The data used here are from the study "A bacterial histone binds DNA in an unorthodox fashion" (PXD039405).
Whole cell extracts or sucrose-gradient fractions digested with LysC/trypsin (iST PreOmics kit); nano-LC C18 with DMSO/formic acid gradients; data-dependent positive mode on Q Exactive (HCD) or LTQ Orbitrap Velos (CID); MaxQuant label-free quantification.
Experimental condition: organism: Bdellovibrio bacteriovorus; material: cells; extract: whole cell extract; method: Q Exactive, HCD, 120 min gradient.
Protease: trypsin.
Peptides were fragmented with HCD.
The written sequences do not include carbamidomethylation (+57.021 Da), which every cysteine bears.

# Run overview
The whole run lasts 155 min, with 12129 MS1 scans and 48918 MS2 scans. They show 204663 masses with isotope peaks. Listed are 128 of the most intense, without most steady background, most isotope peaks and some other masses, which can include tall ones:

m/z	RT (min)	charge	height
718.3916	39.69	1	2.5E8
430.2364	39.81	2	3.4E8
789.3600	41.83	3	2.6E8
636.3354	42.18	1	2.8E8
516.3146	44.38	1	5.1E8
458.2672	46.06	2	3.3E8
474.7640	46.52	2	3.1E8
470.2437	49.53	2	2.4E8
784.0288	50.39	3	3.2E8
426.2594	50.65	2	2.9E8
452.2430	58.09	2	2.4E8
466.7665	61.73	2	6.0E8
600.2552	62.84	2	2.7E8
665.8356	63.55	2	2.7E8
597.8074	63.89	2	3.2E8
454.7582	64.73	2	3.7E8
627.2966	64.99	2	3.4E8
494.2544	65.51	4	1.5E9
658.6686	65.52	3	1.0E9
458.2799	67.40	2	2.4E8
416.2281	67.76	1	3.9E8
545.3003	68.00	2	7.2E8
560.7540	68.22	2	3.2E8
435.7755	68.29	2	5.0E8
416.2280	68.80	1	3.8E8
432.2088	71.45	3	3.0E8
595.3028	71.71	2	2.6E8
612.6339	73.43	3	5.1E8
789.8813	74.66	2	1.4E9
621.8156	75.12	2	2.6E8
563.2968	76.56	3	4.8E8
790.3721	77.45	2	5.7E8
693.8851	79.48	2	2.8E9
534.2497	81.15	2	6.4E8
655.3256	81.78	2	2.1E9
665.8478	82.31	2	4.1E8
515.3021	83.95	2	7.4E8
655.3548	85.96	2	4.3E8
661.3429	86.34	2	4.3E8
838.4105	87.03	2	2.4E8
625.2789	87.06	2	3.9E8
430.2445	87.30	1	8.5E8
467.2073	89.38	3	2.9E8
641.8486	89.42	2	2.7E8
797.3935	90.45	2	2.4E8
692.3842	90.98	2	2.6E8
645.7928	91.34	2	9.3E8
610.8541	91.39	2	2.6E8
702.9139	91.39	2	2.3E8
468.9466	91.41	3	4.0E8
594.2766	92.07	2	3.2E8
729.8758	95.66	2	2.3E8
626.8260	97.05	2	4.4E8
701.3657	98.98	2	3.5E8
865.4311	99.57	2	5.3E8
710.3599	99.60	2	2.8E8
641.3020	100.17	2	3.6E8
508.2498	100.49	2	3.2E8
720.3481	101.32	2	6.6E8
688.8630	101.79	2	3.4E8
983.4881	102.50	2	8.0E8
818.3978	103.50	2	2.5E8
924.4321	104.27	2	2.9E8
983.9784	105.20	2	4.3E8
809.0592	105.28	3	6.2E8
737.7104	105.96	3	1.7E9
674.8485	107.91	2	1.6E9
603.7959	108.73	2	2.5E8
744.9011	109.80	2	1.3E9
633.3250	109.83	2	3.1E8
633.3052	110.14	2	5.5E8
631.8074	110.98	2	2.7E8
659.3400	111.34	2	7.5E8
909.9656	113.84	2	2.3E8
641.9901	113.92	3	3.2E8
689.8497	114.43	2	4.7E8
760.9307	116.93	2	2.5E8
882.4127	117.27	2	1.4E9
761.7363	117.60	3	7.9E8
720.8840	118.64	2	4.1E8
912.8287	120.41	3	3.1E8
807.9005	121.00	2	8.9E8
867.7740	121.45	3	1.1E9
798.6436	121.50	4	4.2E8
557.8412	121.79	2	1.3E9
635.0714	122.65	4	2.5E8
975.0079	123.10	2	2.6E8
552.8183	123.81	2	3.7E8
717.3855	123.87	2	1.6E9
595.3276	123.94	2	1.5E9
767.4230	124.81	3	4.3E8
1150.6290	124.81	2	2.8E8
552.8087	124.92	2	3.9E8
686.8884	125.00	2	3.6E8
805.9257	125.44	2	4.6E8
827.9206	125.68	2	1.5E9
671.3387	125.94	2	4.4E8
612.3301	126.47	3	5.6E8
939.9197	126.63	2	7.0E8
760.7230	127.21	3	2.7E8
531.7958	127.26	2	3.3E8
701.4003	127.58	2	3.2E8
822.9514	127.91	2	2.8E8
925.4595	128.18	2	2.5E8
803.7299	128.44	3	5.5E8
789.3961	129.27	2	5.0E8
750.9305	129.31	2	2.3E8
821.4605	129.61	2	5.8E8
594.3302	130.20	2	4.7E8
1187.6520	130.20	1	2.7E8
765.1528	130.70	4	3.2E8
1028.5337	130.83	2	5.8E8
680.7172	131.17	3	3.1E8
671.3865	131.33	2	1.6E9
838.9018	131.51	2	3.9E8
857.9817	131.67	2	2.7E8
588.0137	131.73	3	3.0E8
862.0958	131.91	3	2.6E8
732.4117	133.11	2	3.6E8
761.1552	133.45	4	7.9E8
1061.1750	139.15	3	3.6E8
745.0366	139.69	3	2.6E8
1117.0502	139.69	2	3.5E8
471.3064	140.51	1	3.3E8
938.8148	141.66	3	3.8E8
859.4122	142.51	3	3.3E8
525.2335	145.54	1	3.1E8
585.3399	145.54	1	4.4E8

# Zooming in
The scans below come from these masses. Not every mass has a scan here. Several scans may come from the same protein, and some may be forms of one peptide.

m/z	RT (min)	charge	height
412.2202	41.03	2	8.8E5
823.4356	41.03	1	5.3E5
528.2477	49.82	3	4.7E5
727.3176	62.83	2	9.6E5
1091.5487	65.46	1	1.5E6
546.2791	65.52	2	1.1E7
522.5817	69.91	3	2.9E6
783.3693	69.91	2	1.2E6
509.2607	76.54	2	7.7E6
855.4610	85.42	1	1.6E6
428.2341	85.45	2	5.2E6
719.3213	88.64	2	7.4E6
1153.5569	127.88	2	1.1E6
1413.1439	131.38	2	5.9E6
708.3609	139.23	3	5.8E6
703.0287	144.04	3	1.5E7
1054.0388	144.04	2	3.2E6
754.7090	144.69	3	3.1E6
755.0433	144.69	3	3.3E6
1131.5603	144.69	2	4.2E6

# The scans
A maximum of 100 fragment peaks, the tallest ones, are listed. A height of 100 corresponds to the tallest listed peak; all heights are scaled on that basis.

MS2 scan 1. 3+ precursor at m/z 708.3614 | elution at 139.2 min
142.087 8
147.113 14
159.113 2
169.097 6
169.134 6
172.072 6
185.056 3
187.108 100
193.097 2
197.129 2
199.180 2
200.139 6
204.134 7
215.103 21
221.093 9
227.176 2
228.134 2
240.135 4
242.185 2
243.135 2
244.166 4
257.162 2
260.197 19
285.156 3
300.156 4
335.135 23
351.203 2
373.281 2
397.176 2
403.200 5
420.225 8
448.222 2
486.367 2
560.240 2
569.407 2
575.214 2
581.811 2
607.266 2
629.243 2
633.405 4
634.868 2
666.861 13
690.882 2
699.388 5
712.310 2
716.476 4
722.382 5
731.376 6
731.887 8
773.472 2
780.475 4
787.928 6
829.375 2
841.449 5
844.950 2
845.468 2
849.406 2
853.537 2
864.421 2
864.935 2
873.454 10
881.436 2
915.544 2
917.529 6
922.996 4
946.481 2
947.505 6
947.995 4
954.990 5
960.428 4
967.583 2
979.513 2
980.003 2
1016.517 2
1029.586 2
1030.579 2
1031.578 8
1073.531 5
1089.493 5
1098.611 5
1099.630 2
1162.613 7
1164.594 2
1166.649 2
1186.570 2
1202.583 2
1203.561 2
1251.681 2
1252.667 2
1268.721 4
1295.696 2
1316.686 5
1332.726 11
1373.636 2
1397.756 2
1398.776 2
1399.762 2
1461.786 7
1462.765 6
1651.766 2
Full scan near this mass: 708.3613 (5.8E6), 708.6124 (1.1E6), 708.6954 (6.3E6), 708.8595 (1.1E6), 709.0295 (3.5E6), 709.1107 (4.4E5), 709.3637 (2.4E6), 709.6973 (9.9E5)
Peaks accounted for:
ion	m/z
y1+ +K	147.113
y2+ +I	260.197
y3+ +I	373.281
y4+ +L	486.367
y5+ +M[Oxidation]	633.405
y6+ +F	780.475
y7+ +H	917.529
y8+ +N	1031.578
y9+ +M	1162.613
y9++	581.811
y11+ +GL	1332.726
y11++	666.861
y12++ +E	731.376
y13++ +I	787.928
y14++ +N	844.950
y15++ +G	873.454
y16++ +Y	954.990
b2+ +DV	215.103
y2-H2O+	242.185
y5-CH4SO+	569.407
y6-CH4SO+	716.476
y7-CH4SO+	853.537
y9-CH4SO+	1098.611
y11-CH4SO+	1268.721
y11-CH4SO++	634.868
y12-CH4SO+	1397.756
y12-CH4SO++	699.388
y12-H2O++	722.382
y15-NH3++	864.935
y16-CH4SO++	922.996
y16-NH3++	946.481
a2+	187.108
internal GN	172.072
internal YG-CO	193.097
internal LI-CO	199.180
internal NI-CO	200.139
internal YG	221.093
internal LI	227.176
internal NI	228.134
internal IE	243.135
internal GNI	285.156
internal IEG	300.156
internal YGN	335.135
internal YGNI	448.222
Top hit: DVYGNIEGLMNHFM[Oxidation]LIIK
Match confidence: confident
Looks chimeric with: DDSESLLLPVYM[Oxidation]GVEHNAASWLVLR/4 at m/z 708.36, with y6+ 773.472, y8+ 915.544, y9+ 1029.586, y10+ 1166.649, y11+ 1295.696

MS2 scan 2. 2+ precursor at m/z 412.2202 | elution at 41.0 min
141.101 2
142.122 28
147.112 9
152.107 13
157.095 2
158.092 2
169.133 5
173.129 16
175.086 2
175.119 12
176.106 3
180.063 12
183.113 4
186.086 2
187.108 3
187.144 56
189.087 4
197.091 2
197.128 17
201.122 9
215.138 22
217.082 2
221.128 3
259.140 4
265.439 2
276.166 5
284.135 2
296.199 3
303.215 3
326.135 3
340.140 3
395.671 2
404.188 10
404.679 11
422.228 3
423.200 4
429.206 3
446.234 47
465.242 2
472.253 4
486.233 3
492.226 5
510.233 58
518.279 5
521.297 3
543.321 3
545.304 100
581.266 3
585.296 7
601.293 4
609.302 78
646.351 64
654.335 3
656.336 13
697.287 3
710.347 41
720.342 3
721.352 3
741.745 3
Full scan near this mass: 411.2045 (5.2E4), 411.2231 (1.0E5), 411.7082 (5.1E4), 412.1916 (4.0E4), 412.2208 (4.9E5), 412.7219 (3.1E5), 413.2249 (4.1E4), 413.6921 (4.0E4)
Peaks accounted for:
ion	m/z
y1+ +R	175.119
y2+ +T	276.166
y3+ +M[Oxidation]	423.200
y4+ +S	510.233
y5+ +V	609.302
y6+ +T	710.347
b2+ +LT	215.138
y1-NH3+	158.092
y2-NH3+	259.140
y4-CH4SO+	446.234
y4-H2O+	492.226
y5-CH4SO+	545.304
y6-CH4SO+	646.351
b2-H2O+	197.128
b3-H2O+	296.199
a2+	187.144
internal TV-CO	173.129
internal TV-H2O	183.113
internal VS	187.108
internal TV	201.122
Top hit: LTVSM[Oxidation]TR
Match confidence: confident

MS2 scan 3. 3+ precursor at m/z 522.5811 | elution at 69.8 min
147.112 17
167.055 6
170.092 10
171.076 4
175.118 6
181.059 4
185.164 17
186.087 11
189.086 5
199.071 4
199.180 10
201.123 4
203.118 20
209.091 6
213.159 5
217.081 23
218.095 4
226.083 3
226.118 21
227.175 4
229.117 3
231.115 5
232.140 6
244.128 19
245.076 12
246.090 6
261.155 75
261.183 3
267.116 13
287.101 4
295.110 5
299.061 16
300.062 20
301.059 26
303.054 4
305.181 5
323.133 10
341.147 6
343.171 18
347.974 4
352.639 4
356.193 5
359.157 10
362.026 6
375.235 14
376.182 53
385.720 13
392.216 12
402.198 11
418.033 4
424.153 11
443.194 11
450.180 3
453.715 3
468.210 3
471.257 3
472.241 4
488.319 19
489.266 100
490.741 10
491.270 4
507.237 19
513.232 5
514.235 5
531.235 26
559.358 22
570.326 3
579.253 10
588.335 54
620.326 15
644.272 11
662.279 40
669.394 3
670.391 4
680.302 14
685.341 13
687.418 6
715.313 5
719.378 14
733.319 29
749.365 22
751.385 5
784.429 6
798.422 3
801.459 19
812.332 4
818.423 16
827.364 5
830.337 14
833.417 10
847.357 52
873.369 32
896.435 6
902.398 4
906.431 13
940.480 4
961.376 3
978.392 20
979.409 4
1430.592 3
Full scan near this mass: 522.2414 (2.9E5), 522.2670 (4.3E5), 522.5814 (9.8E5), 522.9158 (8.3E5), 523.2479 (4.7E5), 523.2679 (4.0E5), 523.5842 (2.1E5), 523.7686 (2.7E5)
Peaks accounted for:
ion	m/z
y1+ +K	147.112
y2+ +N	261.155
y3+ +D	376.182
y4+ +I	489.266
y5+ +V	588.335
y6+ +M	719.378
y7+ +N	833.417
b4+	402.198
b5+ +E	531.235
b6+ +M	662.279
b7+ +A	733.319
b8+ +N	847.357
b9+ +M	978.392
y2-NH3+	244.128
y3-NH3+	359.157
y4-H2O+	471.257
y4-NH3+	472.241
y5-H2O+	570.326
b5-H2O+	513.232
b6-H2O+	644.272
b6-NH3++	323.133
b7-H2O+	715.313
b8-NH3+	830.337
b9-NH3+	961.376
internal VI-CO	185.164
internal AN	186.087
internal TD-CO	189.086
internal TD-H2O	199.071
internal ID-CO	201.123
internal VI	213.159
internal TD	217.081
internal NM-CO	218.095
internal ID	229.117
internal MV	231.115
internal NM	246.090
Top hit: KGTDEMANMVIDNK
Match confidence: confident
Looks chimeric with: DENQALSLR/2 at m/z 523.27, with y1+ 175.118, b2+ 245.076, y3+ 375.235, y4+ 488.319, y5+ 559.358, y6+ 687.418, y7+ 801.459

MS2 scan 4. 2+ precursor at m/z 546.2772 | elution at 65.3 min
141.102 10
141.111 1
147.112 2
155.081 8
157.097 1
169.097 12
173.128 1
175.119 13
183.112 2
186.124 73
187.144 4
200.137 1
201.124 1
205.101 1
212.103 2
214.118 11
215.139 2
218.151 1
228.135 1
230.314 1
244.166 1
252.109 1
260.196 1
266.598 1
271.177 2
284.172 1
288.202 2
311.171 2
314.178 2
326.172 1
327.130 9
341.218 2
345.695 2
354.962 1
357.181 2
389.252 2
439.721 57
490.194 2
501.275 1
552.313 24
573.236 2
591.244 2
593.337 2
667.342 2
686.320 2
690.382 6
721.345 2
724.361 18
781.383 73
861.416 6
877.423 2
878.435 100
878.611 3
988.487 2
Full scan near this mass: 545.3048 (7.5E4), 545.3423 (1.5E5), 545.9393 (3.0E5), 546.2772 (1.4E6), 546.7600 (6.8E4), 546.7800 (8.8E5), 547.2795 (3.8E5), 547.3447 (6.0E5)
Peaks accounted for:
ion	m/z
y1+ +R	175.119
y2+ +I	288.202
y3+ +T	389.252
y4+ +Y	552.313
y5+ +D	667.342
y6+ +G	724.361
y7+ +G	781.383
y8+ +P	878.435
y8++	439.721
b2+ +NV	214.118
b3+ +P	311.171
y2-NH3+	271.177
y8-NH3+	861.416
a2+	186.124
internal PG	155.081
internal TI-CO	187.144
internal PGG	212.103
internal TI	215.139
internal PGGD	327.130
internal PGGDY	490.194
internal PGGDYT	591.244
Top hit: NVPGGDYTIR
Match confidence: confident

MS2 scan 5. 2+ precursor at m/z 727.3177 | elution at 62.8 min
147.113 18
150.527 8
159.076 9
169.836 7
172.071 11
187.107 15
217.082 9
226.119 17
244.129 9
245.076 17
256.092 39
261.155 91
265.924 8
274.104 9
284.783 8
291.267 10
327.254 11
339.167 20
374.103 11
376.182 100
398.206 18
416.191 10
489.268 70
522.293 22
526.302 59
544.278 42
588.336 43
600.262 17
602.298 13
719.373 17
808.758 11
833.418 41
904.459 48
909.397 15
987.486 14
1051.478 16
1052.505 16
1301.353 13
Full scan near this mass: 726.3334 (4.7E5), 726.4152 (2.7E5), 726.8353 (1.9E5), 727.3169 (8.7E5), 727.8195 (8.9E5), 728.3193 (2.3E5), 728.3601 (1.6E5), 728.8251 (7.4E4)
Against scan 3, the neutral mass is about 112.10 Da lighter. Recurring here: scan 3's y1+, y2+, y3+, y4+, y5+, y6+ and y7+.
Peaks accounted for:
ion	m/z
y1+ +K	147.113
y2+ +N	261.155
y3+ +D	376.182
y4+ +I	489.268
y5+ +V	588.336
y6+ +M	719.373
y7+ +N	833.418
y8+ +A	904.459
y9+ +M[Oxidation]	1051.478
b2+ +GT	159.076
b3+ +D	274.104
y2-NH3+	244.129
y9-CH4SO+	987.486
b3-H2O+	256.092
internal TD	217.082
internal DE	245.076
Top hit: GTDEM[Oxidation]ANMVIDNK
Match confidence: confident

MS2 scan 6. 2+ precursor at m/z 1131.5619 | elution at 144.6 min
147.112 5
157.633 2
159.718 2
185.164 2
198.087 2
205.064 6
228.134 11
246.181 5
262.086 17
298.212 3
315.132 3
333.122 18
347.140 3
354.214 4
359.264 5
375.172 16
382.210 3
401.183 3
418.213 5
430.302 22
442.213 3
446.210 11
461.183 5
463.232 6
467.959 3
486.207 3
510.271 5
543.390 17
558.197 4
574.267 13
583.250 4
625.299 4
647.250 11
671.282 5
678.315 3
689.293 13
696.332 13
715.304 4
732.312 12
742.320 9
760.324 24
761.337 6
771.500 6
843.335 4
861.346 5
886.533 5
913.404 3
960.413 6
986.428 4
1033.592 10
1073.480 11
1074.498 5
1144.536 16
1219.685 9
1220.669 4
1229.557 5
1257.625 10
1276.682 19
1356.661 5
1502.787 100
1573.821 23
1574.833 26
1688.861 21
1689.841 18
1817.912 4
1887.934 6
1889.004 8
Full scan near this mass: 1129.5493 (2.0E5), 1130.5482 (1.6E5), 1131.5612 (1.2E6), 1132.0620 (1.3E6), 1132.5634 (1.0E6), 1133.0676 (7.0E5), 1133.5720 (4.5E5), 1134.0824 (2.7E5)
Peaks accounted for:
ion	m/z
y1+ +K	147.112
y2+ +V	246.181
y3+ +L	359.264
y4+ +A	430.302
y5+ +L	543.390
y7+ +EV	771.500
y8+ +D	886.533
y9+ +F	1033.592
y10+ +W	1219.685
y11+ +G	1276.682
y13+ +PE	1502.787
y14+ +A	1573.821
y15+ +D	1688.861
y17+ +AQ	1887.934
b3+ +IGG	228.134
b4+ +M[Oxidation]	375.172
b5+ +A	446.210
b6+ +Q	574.267
b7+ +D	689.293
b8+ +A	760.324
b10+ +PE	986.428
b5-CH4SO+	382.210
b6-CH4SO+	510.271
b7-H2O+	671.282
b8-CH4SO+	696.332
b8-H2O+	742.320
a5+	418.213
internal GM[Oxidation]	205.064
internal GGM[Oxidation]	262.086
internal LAL	298.212
internal AQD	315.132
internal GGM[Oxidation]A	333.122
internal M[Oxidation]AQ	347.140
y14+ iso1	1574.833
Top hit: IGGM[Oxidation]AQDAPEGWFDEVLALVK
Match confidence: confident

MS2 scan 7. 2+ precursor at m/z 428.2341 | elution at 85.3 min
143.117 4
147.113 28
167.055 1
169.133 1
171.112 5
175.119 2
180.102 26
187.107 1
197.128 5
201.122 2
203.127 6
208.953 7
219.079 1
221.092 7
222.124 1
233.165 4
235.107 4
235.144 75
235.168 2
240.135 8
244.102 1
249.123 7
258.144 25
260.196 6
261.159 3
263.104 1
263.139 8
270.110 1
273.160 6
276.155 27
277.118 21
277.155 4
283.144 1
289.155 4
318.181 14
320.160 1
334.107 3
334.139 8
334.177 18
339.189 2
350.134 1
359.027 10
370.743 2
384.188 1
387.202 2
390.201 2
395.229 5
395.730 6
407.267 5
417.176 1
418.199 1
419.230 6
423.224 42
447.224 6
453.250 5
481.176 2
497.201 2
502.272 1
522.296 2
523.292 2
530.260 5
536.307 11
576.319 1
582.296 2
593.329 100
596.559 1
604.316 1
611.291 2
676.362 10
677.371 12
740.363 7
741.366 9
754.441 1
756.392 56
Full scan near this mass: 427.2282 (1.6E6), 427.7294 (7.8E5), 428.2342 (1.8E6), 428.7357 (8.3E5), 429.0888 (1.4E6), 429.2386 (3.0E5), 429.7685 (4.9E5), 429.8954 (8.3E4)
Peaks accounted for:
ion	m/z
y1+ +K	147.113
y2+ +E	276.155
y3+ +F	423.224
y4+ +L	536.307
y5+ +G	593.329
y6+ +Y	756.392
b2+ +VY	263.139
b3+ +G	320.160
y2-H2O+	258.144
a2+	235.144
p-H2O++	419.230
internal GL-CO	143.117
internal GL	171.112
internal YG	221.092
internal LF-CO	233.165
internal FE-CO	249.123
internal LF	261.159
internal FE	277.118
internal GLF	318.181
internal YGL	334.177
internal LFE	390.201
internal GLFE	447.224
Top hit: VYGLFEK
Match confidence: confident

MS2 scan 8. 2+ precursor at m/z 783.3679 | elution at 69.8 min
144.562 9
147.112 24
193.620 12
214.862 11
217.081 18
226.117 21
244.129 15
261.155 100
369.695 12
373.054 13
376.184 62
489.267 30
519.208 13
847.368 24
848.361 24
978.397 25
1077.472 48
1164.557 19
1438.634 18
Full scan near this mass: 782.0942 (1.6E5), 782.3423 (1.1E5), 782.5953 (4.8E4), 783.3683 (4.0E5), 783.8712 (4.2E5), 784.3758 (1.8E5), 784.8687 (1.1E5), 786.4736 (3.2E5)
Same neutral mass as scan 3, in a different charge state and at about the same time. Shared peaks include that scan's b8+, b9+, y1+, y2+, y3+ and y4+.
Peaks accounted for:
ion	m/z
y1+ +K	147.112
y2+ +N	261.155
y3+ +D	376.184
y4+ +I	489.267
y10+	1164.557
b8+	847.368
b9+ +M	978.397
b10+ +V	1077.472
y2-NH3+	244.129
internal TD	217.081
Top hit: KGTDEMANMVIDNK
Match confidence: confident

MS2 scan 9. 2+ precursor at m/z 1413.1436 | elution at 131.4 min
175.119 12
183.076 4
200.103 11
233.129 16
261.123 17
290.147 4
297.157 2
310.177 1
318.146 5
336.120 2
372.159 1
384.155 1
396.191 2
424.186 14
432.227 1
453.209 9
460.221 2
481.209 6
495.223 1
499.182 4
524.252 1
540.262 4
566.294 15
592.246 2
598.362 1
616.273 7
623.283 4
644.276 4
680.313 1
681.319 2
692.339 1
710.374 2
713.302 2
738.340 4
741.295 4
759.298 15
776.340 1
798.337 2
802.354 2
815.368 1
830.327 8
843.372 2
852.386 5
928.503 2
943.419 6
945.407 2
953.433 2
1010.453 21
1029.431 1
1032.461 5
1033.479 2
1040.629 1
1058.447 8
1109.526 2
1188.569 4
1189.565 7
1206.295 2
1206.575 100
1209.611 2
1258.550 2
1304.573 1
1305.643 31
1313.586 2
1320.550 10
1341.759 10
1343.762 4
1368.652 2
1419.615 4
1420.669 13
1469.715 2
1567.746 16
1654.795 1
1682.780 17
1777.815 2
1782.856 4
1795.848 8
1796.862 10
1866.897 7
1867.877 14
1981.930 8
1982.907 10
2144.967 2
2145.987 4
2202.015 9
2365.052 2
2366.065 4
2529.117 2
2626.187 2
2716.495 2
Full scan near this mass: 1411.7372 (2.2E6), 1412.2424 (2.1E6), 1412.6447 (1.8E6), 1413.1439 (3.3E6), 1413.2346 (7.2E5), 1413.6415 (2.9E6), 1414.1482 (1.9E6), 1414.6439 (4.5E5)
Peaks accounted for:
ion	m/z
y1+ +R	175.119
y2+ +D	290.147
y3+ +Y	453.209
y4+ +I	566.294
y5+ +D	681.319
y6+ +G	738.340
y7+ +N	852.386
y8+ +T	953.433
y9+ +G	1010.453
y10+ +V	1109.526
y11+ +P	1206.575
y12+ +V	1305.643
y13+ +D	1420.669
y14+ +F	1567.746
y15+ +D	1682.780
y16+ +L	1795.848
y17+ +A	1866.897
y18+ +D	1981.930
y19+ +Y	2144.967
y20+ +G	2202.015
y21+ +Y	2365.052
b2+ +AQ	200.103
b3+ +P	297.157
b4+ +Y	460.221
b5+ +Y	623.283
b6+ +G	680.313
b7+ +Y	843.372
b9+ +DA	1029.431
y11-H2O+	1188.569
y11-NH3+	1189.565
y16-H2O+	1777.815
y23-NH3++	1304.573
b2-NH3+	183.076
a4+	432.227
a7+	815.368
internal PY-CO	233.129
internal PY	261.123
internal GYD	336.120
internal YYG	384.155
internal PYY	424.186
internal PYYG	481.209
internal YGYD	499.182
internal PYYGY	644.276
internal PYYGYD	759.298
y16+ iso1	1796.862
y19+ iso1	2145.987
y21+ iso1	2366.065
Top hit: AQPYYGYDALDFDVPVGTNGDIYDR at M+1
Match confidence: confident

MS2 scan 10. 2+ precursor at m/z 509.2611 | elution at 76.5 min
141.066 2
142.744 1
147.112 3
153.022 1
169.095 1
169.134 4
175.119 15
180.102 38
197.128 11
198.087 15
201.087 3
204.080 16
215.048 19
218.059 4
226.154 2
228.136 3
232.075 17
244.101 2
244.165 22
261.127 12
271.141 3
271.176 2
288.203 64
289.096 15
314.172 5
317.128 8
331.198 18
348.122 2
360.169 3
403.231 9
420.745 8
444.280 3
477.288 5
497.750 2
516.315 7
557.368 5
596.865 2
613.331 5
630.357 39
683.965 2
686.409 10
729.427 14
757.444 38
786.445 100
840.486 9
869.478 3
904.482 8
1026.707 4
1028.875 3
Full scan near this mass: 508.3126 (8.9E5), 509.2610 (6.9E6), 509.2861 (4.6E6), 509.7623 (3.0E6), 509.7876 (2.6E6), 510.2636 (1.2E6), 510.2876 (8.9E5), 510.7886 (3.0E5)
Peaks accounted for:
ion	m/z
y1+ +R	175.119
y2+ +L	288.203
y3+ +D	403.231
y4+ +L	516.315
y5+ +N	630.357
y6+ +V	729.427
y7+ +G	786.445
b2+ +AC	232.075
b3+ +G	289.096
y2-NH3+	271.176
y5-NH3+	613.331
a2+	204.080
internal CG	218.059
internal NL	228.136
internal GVN	271.141
internal CGV	317.128
Top hit: ACGVNLDLR
Match confidence: confident

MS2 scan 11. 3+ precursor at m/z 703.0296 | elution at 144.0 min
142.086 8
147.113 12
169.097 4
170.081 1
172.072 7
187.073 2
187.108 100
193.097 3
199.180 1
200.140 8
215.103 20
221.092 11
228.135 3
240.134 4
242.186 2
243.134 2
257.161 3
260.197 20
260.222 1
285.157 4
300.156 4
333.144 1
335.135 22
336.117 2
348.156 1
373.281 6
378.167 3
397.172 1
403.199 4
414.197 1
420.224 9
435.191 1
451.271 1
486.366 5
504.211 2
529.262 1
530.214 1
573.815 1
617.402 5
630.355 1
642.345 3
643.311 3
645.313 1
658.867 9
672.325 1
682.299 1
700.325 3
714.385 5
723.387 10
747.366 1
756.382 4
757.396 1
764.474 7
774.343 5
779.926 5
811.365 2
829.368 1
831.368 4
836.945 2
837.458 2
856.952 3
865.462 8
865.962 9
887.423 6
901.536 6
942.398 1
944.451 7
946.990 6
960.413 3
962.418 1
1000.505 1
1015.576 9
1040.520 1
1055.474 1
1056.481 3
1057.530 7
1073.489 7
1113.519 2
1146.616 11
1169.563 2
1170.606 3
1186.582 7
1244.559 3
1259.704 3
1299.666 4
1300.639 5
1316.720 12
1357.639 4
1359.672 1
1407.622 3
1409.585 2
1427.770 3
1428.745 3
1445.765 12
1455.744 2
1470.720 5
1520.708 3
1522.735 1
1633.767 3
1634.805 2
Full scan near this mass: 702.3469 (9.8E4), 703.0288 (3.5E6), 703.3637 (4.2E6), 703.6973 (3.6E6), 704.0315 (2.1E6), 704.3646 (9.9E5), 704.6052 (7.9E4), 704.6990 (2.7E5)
Against scan 1, this peptide measures about 16.00 Da lighter. The peaks in common include that scan's b2+, y1+, y2+, y3+ and y4+. Shifted by that mass: scan 1's y5+ to 617.402, y6+ to 764.474, y7+ to 901.536, y8+ to 1015.576, y9+ to 1146.616.
Peaks accounted for:
ion	m/z
y1+ +K	147.113
y2+ +I	260.197
y3+ +I	373.281
y4+ +L	486.366
y5+ +M	617.402
y6+ +F	764.474
y7+ +H	901.536
y7++	451.271
y8+ +N	1015.576
y9+ +M	1146.616
y9++	573.815
y10+ +L	1259.704
y10++	630.355
y11+ +G	1316.720
y11++	658.867
y12+ +E	1445.765
y12++	723.387
y13++ +I	779.926
y14++ +N	836.945
y15++ +G	865.462
y16++ +Y	946.990
b2+ +DV	215.103
b3+ +Y	378.167
b4+ +G	435.191
b14++	811.365
y2-H2O+	242.186
y12-NH3+	1428.745
y12-H2O++	714.385
y15-NH3++	856.952
a2+	187.108
internal GN	172.072
internal EG	187.073
internal YG-CO	193.097
internal NI-CO	200.140
internal YG	221.092
internal NI	228.135
internal IE	243.134
internal GNI	285.157
internal IEG	300.156
internal YGN	335.135
internal GNIE	414.197
internal HFML	529.262
y15++ iso1	865.962
Top hit: DVYGNIEGLMNHFMLIIK
Match confidence: confident

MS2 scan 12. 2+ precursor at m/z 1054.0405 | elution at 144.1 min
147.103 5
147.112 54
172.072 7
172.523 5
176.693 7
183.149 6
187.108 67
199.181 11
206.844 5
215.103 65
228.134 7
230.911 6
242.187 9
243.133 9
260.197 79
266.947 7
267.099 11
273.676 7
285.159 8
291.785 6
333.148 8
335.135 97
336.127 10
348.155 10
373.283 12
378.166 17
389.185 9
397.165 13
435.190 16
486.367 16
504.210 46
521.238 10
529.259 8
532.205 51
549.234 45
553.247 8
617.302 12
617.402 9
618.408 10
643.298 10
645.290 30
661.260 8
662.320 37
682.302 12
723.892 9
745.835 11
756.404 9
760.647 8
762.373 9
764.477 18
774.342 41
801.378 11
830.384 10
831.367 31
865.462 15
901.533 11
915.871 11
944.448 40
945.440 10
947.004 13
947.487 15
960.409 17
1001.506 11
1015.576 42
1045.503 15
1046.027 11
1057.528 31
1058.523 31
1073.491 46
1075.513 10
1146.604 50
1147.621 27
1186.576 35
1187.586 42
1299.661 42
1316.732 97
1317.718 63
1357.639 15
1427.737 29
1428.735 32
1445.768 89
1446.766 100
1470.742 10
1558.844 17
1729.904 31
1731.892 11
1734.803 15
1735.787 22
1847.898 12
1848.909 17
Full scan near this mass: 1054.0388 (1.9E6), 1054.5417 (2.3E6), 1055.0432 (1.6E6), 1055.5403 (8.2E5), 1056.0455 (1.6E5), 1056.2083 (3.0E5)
The same neutral mass as scan 11, at another charge and at about the same time. Recurring here: scan 11's y6+, y7+, y8+, y9+, y11+, y12+, y15++ and y16++.
Peaks accounted for:
ion	m/z
y1+ +K	147.112
y2+ +I	260.197
y3+ +I	373.283
y4+ +L	486.367
y5+ +M	617.402
y6+ +F	764.477
y7+ +H	901.533
y8+ +N	1015.576
y9+ +M	1146.604
y11+ +GL	1316.732
y12+ +E	1445.768
y13+ +I	1558.844
y15+ +GN	1729.904
y15++	865.462
y16++ +Y	947.004
b2+ +DV	215.103
b3+ +Y	378.166
b4+ +G	435.190
b5+ +N	549.234
b6+ +I	662.320
b13++	745.835
b15+ +ML	1734.803
b16+ +I	1847.898
y2-H2O+	242.187
y12-H2O+	1427.737
y12-NH3+	1428.735
b5-NH3+	532.205
b6-NH3+	645.290
b7-NH3+	774.342
b8-H2O+	830.384
b8-NH3+	831.367
b9-NH3+	944.448
a2+	187.108
a5+	521.238
internal GN	172.072
internal NI	228.134
internal IE	243.133
internal GNI	285.159
internal YGN	335.135
internal HFML	529.259
y12+ iso1	1446.766
b16+ iso1	1848.909
Top hit: DVYGNIEGLMNHFMLIIK
Match confidence: confident

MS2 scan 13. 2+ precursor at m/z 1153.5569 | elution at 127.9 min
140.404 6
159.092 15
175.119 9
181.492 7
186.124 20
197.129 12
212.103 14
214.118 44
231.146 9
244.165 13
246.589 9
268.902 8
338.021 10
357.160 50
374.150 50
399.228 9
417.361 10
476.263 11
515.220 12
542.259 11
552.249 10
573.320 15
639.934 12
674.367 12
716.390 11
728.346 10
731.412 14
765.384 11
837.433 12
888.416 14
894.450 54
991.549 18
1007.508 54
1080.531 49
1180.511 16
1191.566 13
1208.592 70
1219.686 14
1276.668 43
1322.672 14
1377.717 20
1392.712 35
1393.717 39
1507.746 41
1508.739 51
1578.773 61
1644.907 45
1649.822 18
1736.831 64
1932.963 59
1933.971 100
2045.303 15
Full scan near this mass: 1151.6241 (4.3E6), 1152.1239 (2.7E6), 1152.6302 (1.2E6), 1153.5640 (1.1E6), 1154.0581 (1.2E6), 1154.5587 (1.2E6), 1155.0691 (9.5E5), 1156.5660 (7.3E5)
Peaks accounted for:
ion	m/z
y1+ +R	175.119
y5+	573.320
y6+ +T	674.367
y7+ +Y	837.433
y8+ +G	894.450
y9+ +W	1080.531
y10+ +Q	1208.592
y12+ +AI	1392.712
y13+ +D	1507.746
y14+ +A	1578.773
y15+ +A	1649.822
y16+ +S	1736.831
y18+ +PV	1932.963
b2+ +NV	214.118
b3+ +C	374.150
b7+	728.346
y10-NH3+	1191.566
a2+	186.124
internal PV	197.129
internal VCP	357.160
Imm-W	159.092
y12+ iso1	1393.717
y13+ iso1	1508.739
y18+ iso1	1933.971
Top hit: NVCPVSAADAIQWGYTGPMLR
Match confidence: confident

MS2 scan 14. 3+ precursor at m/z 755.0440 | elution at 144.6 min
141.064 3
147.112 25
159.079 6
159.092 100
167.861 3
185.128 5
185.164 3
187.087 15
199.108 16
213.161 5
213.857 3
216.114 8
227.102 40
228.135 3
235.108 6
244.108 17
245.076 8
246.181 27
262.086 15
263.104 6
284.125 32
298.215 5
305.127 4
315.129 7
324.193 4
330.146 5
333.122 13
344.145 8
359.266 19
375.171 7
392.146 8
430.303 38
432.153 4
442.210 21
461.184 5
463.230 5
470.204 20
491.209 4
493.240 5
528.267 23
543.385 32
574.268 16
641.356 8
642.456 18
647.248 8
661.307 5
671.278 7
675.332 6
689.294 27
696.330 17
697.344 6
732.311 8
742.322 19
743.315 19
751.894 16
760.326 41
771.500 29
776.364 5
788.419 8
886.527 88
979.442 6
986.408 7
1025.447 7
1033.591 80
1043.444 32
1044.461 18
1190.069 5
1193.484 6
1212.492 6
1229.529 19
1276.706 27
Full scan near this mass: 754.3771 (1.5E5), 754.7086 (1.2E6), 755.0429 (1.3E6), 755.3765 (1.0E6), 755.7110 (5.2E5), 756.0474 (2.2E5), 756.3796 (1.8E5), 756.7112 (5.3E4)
Peaks accounted for:
ion	m/z
y1+ +K	147.112
y2+ +V	246.181
y3+ +L	359.266
y4+ +A	430.303
y5+ +L	543.385
y6+ +V	642.456
y7+ +E	771.500
y8+ +D	886.527
y9+ +F	1033.591
y11+ +GW	1276.706
y13++ +PE	751.894
b3+ +IGG	228.135
b4+ +M[Oxidation]	375.171
b6+ +AQ	574.268
b7+ +D	689.294
b8+ +A	760.326
b11+ +PEG	1043.444
b12+ +W	1229.529
b7-H2O+	671.278
b8-CH4SO+	696.330
b8-H2O+	742.322
b8-NH3+	743.315
b11-H2O+	1025.447
b12-NH3+	1212.492
internal LA	185.128
internal VL-CO	185.164
internal PE-CO	199.108
internal VL	213.161
internal GW-CO	216.114
internal PE	227.102
internal FD-CO	235.108
internal GW	244.108
internal DE	245.076
internal GGM[Oxidation]	262.086
internal FD	263.104
internal DAP	284.125
internal LAL	298.215
internal AQD	315.129
internal GGM[Oxidation]A	333.122
internal DEV	344.145
internal FDE	392.146
internal PEGW	470.204
Imm-W	159.092
Top hit: IGGM[Oxidation]AQDAPEGWFDEVLALVK at M+1
Match confidence: confident

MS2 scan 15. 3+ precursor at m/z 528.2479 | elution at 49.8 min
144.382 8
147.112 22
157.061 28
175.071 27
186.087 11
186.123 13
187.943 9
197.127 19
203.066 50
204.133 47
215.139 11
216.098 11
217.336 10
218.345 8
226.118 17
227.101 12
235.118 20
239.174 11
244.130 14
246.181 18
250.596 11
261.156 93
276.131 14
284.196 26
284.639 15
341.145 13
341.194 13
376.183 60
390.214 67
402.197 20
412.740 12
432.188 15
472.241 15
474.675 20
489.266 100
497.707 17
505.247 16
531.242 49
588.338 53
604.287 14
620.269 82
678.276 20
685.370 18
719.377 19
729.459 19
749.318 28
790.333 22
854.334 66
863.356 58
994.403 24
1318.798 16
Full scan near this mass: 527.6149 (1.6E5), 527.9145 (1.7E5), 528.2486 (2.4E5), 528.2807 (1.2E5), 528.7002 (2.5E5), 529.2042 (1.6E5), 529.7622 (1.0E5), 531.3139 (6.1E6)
Peaks accounted for:
ion	m/z
y1+ +K	147.112
y2+ +N	261.156
y3+ +D	376.183
y4+ +I	489.266
y5+ +V	588.338
y6+ +M	719.377
b2+ +KG	186.123
b4+ +TD	402.197
b5+ +E	531.242
b6+ +M[Oxidation]	678.276
b7+ +A	749.318
b8+ +N	863.356
b8++	432.188
b9+ +M	994.403
b9++	497.707
y2-NH3+	244.130
y4-NH3+	472.241
internal AN	186.087
Top hit: KGTDEM[Oxidation]ANMVIDNK at M+1
Match confidence: confident

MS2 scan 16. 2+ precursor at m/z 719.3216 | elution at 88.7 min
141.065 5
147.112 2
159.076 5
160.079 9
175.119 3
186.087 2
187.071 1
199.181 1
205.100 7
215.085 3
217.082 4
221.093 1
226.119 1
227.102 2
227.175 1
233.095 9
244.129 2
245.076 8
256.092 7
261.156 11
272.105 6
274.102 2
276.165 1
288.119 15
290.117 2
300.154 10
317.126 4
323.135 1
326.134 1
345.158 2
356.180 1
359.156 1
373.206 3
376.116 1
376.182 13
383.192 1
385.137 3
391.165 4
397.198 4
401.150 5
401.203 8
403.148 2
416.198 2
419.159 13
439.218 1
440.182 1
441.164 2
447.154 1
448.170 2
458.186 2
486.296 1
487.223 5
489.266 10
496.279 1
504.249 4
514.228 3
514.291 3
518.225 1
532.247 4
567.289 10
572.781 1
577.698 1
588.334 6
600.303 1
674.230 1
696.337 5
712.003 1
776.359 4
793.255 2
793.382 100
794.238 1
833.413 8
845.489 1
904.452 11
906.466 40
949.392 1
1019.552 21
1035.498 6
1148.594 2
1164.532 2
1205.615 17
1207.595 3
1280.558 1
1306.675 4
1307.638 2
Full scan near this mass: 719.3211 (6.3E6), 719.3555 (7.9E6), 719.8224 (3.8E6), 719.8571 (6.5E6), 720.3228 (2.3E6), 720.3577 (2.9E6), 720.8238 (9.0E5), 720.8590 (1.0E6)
Relative to scan 5, the neutral mass is about 15.99 Da lighter. Recurring here: that scan's b3+, y1+, y2+, y3+, y4+, y5+, y7+ and y8+. Moved by the same mass: that scan's y9+ to 1035.498.
Peaks accounted for:
ion	m/z
y1+ +K	147.112
y2+ +N	261.156
y3+ +D	376.182
y4+ +I	489.266
y5+ +V	588.334
y7+ +NM	833.413
y8+ +A	904.452
y9+ +M	1035.498
y10+ +E	1164.532
b2+ +GT	159.076
b3+ +D	274.102
b4+ +E	403.148
y2-NH3+	244.129
y3-NH3+	359.156
b2-H2O+	141.065
b3-H2O+	256.092
b4-H2O+	385.137
Top hit: GTDEMANMVIDNK
Match confidence: confident

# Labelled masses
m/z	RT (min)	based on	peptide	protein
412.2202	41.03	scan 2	LTVSM[Oxidation]TR	nuoC
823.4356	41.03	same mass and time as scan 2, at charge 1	LTVSM[Oxidation]TR	nuoC
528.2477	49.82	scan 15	KGTDEM[Oxidation]ANMVIDNK at M+1	nuoC
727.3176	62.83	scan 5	GTDEM[Oxidation]ANMVIDNK	nuoC
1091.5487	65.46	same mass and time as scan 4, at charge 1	NVPGGDYTIR	nuoC
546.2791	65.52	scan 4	NVPGGDYTIR	nuoC
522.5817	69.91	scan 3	KGTDEMANMVIDNK	nuoC
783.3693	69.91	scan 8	KGTDEMANMVIDNK	nuoC
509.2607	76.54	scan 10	ACGVNLDLR	nuoC
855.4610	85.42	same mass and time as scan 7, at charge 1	VYGLFEK	nuoC
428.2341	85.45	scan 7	VYGLFEK	nuoC
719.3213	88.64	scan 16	GTDEMANMVIDNK	nuoC
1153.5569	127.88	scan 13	NVCPVSAADAIQWGYTGPMLR	nuoC
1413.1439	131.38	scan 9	AQPYYGYDALDFDVPVGTNGDIYDR at M+1	nuoC
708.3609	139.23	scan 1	DVYGNIEGLMNHFM[Oxidation]LIIK	nuoC
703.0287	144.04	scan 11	DVYGNIEGLMNHFMLIIK	nuoC
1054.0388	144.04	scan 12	DVYGNIEGLMNHFMLIIK	nuoC
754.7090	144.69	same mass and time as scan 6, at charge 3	IGGM[Oxidation]AQDAPEGWFDEVLALVK	nuoC
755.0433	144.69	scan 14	IGGM[Oxidation]AQDAPEGWFDEVLALVK at M+1	nuoC
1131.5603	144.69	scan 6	IGGM[Oxidation]AQDAPEGWFDEVLALVK	nuoC

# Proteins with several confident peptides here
- Scans 1, 2, 3, 4, 5, 6, 7, 8, 9, 10, 11, 12, 13, 14, 15 and 16: 10 peptides of NADH-quinone oxidoreductase subunit C/D (nuoC, Q6MIR5). These scans cover residues 307-313, 319-346, 350-363, 371-400, 402-426, 447-456 and 467-484 of its 560 residues.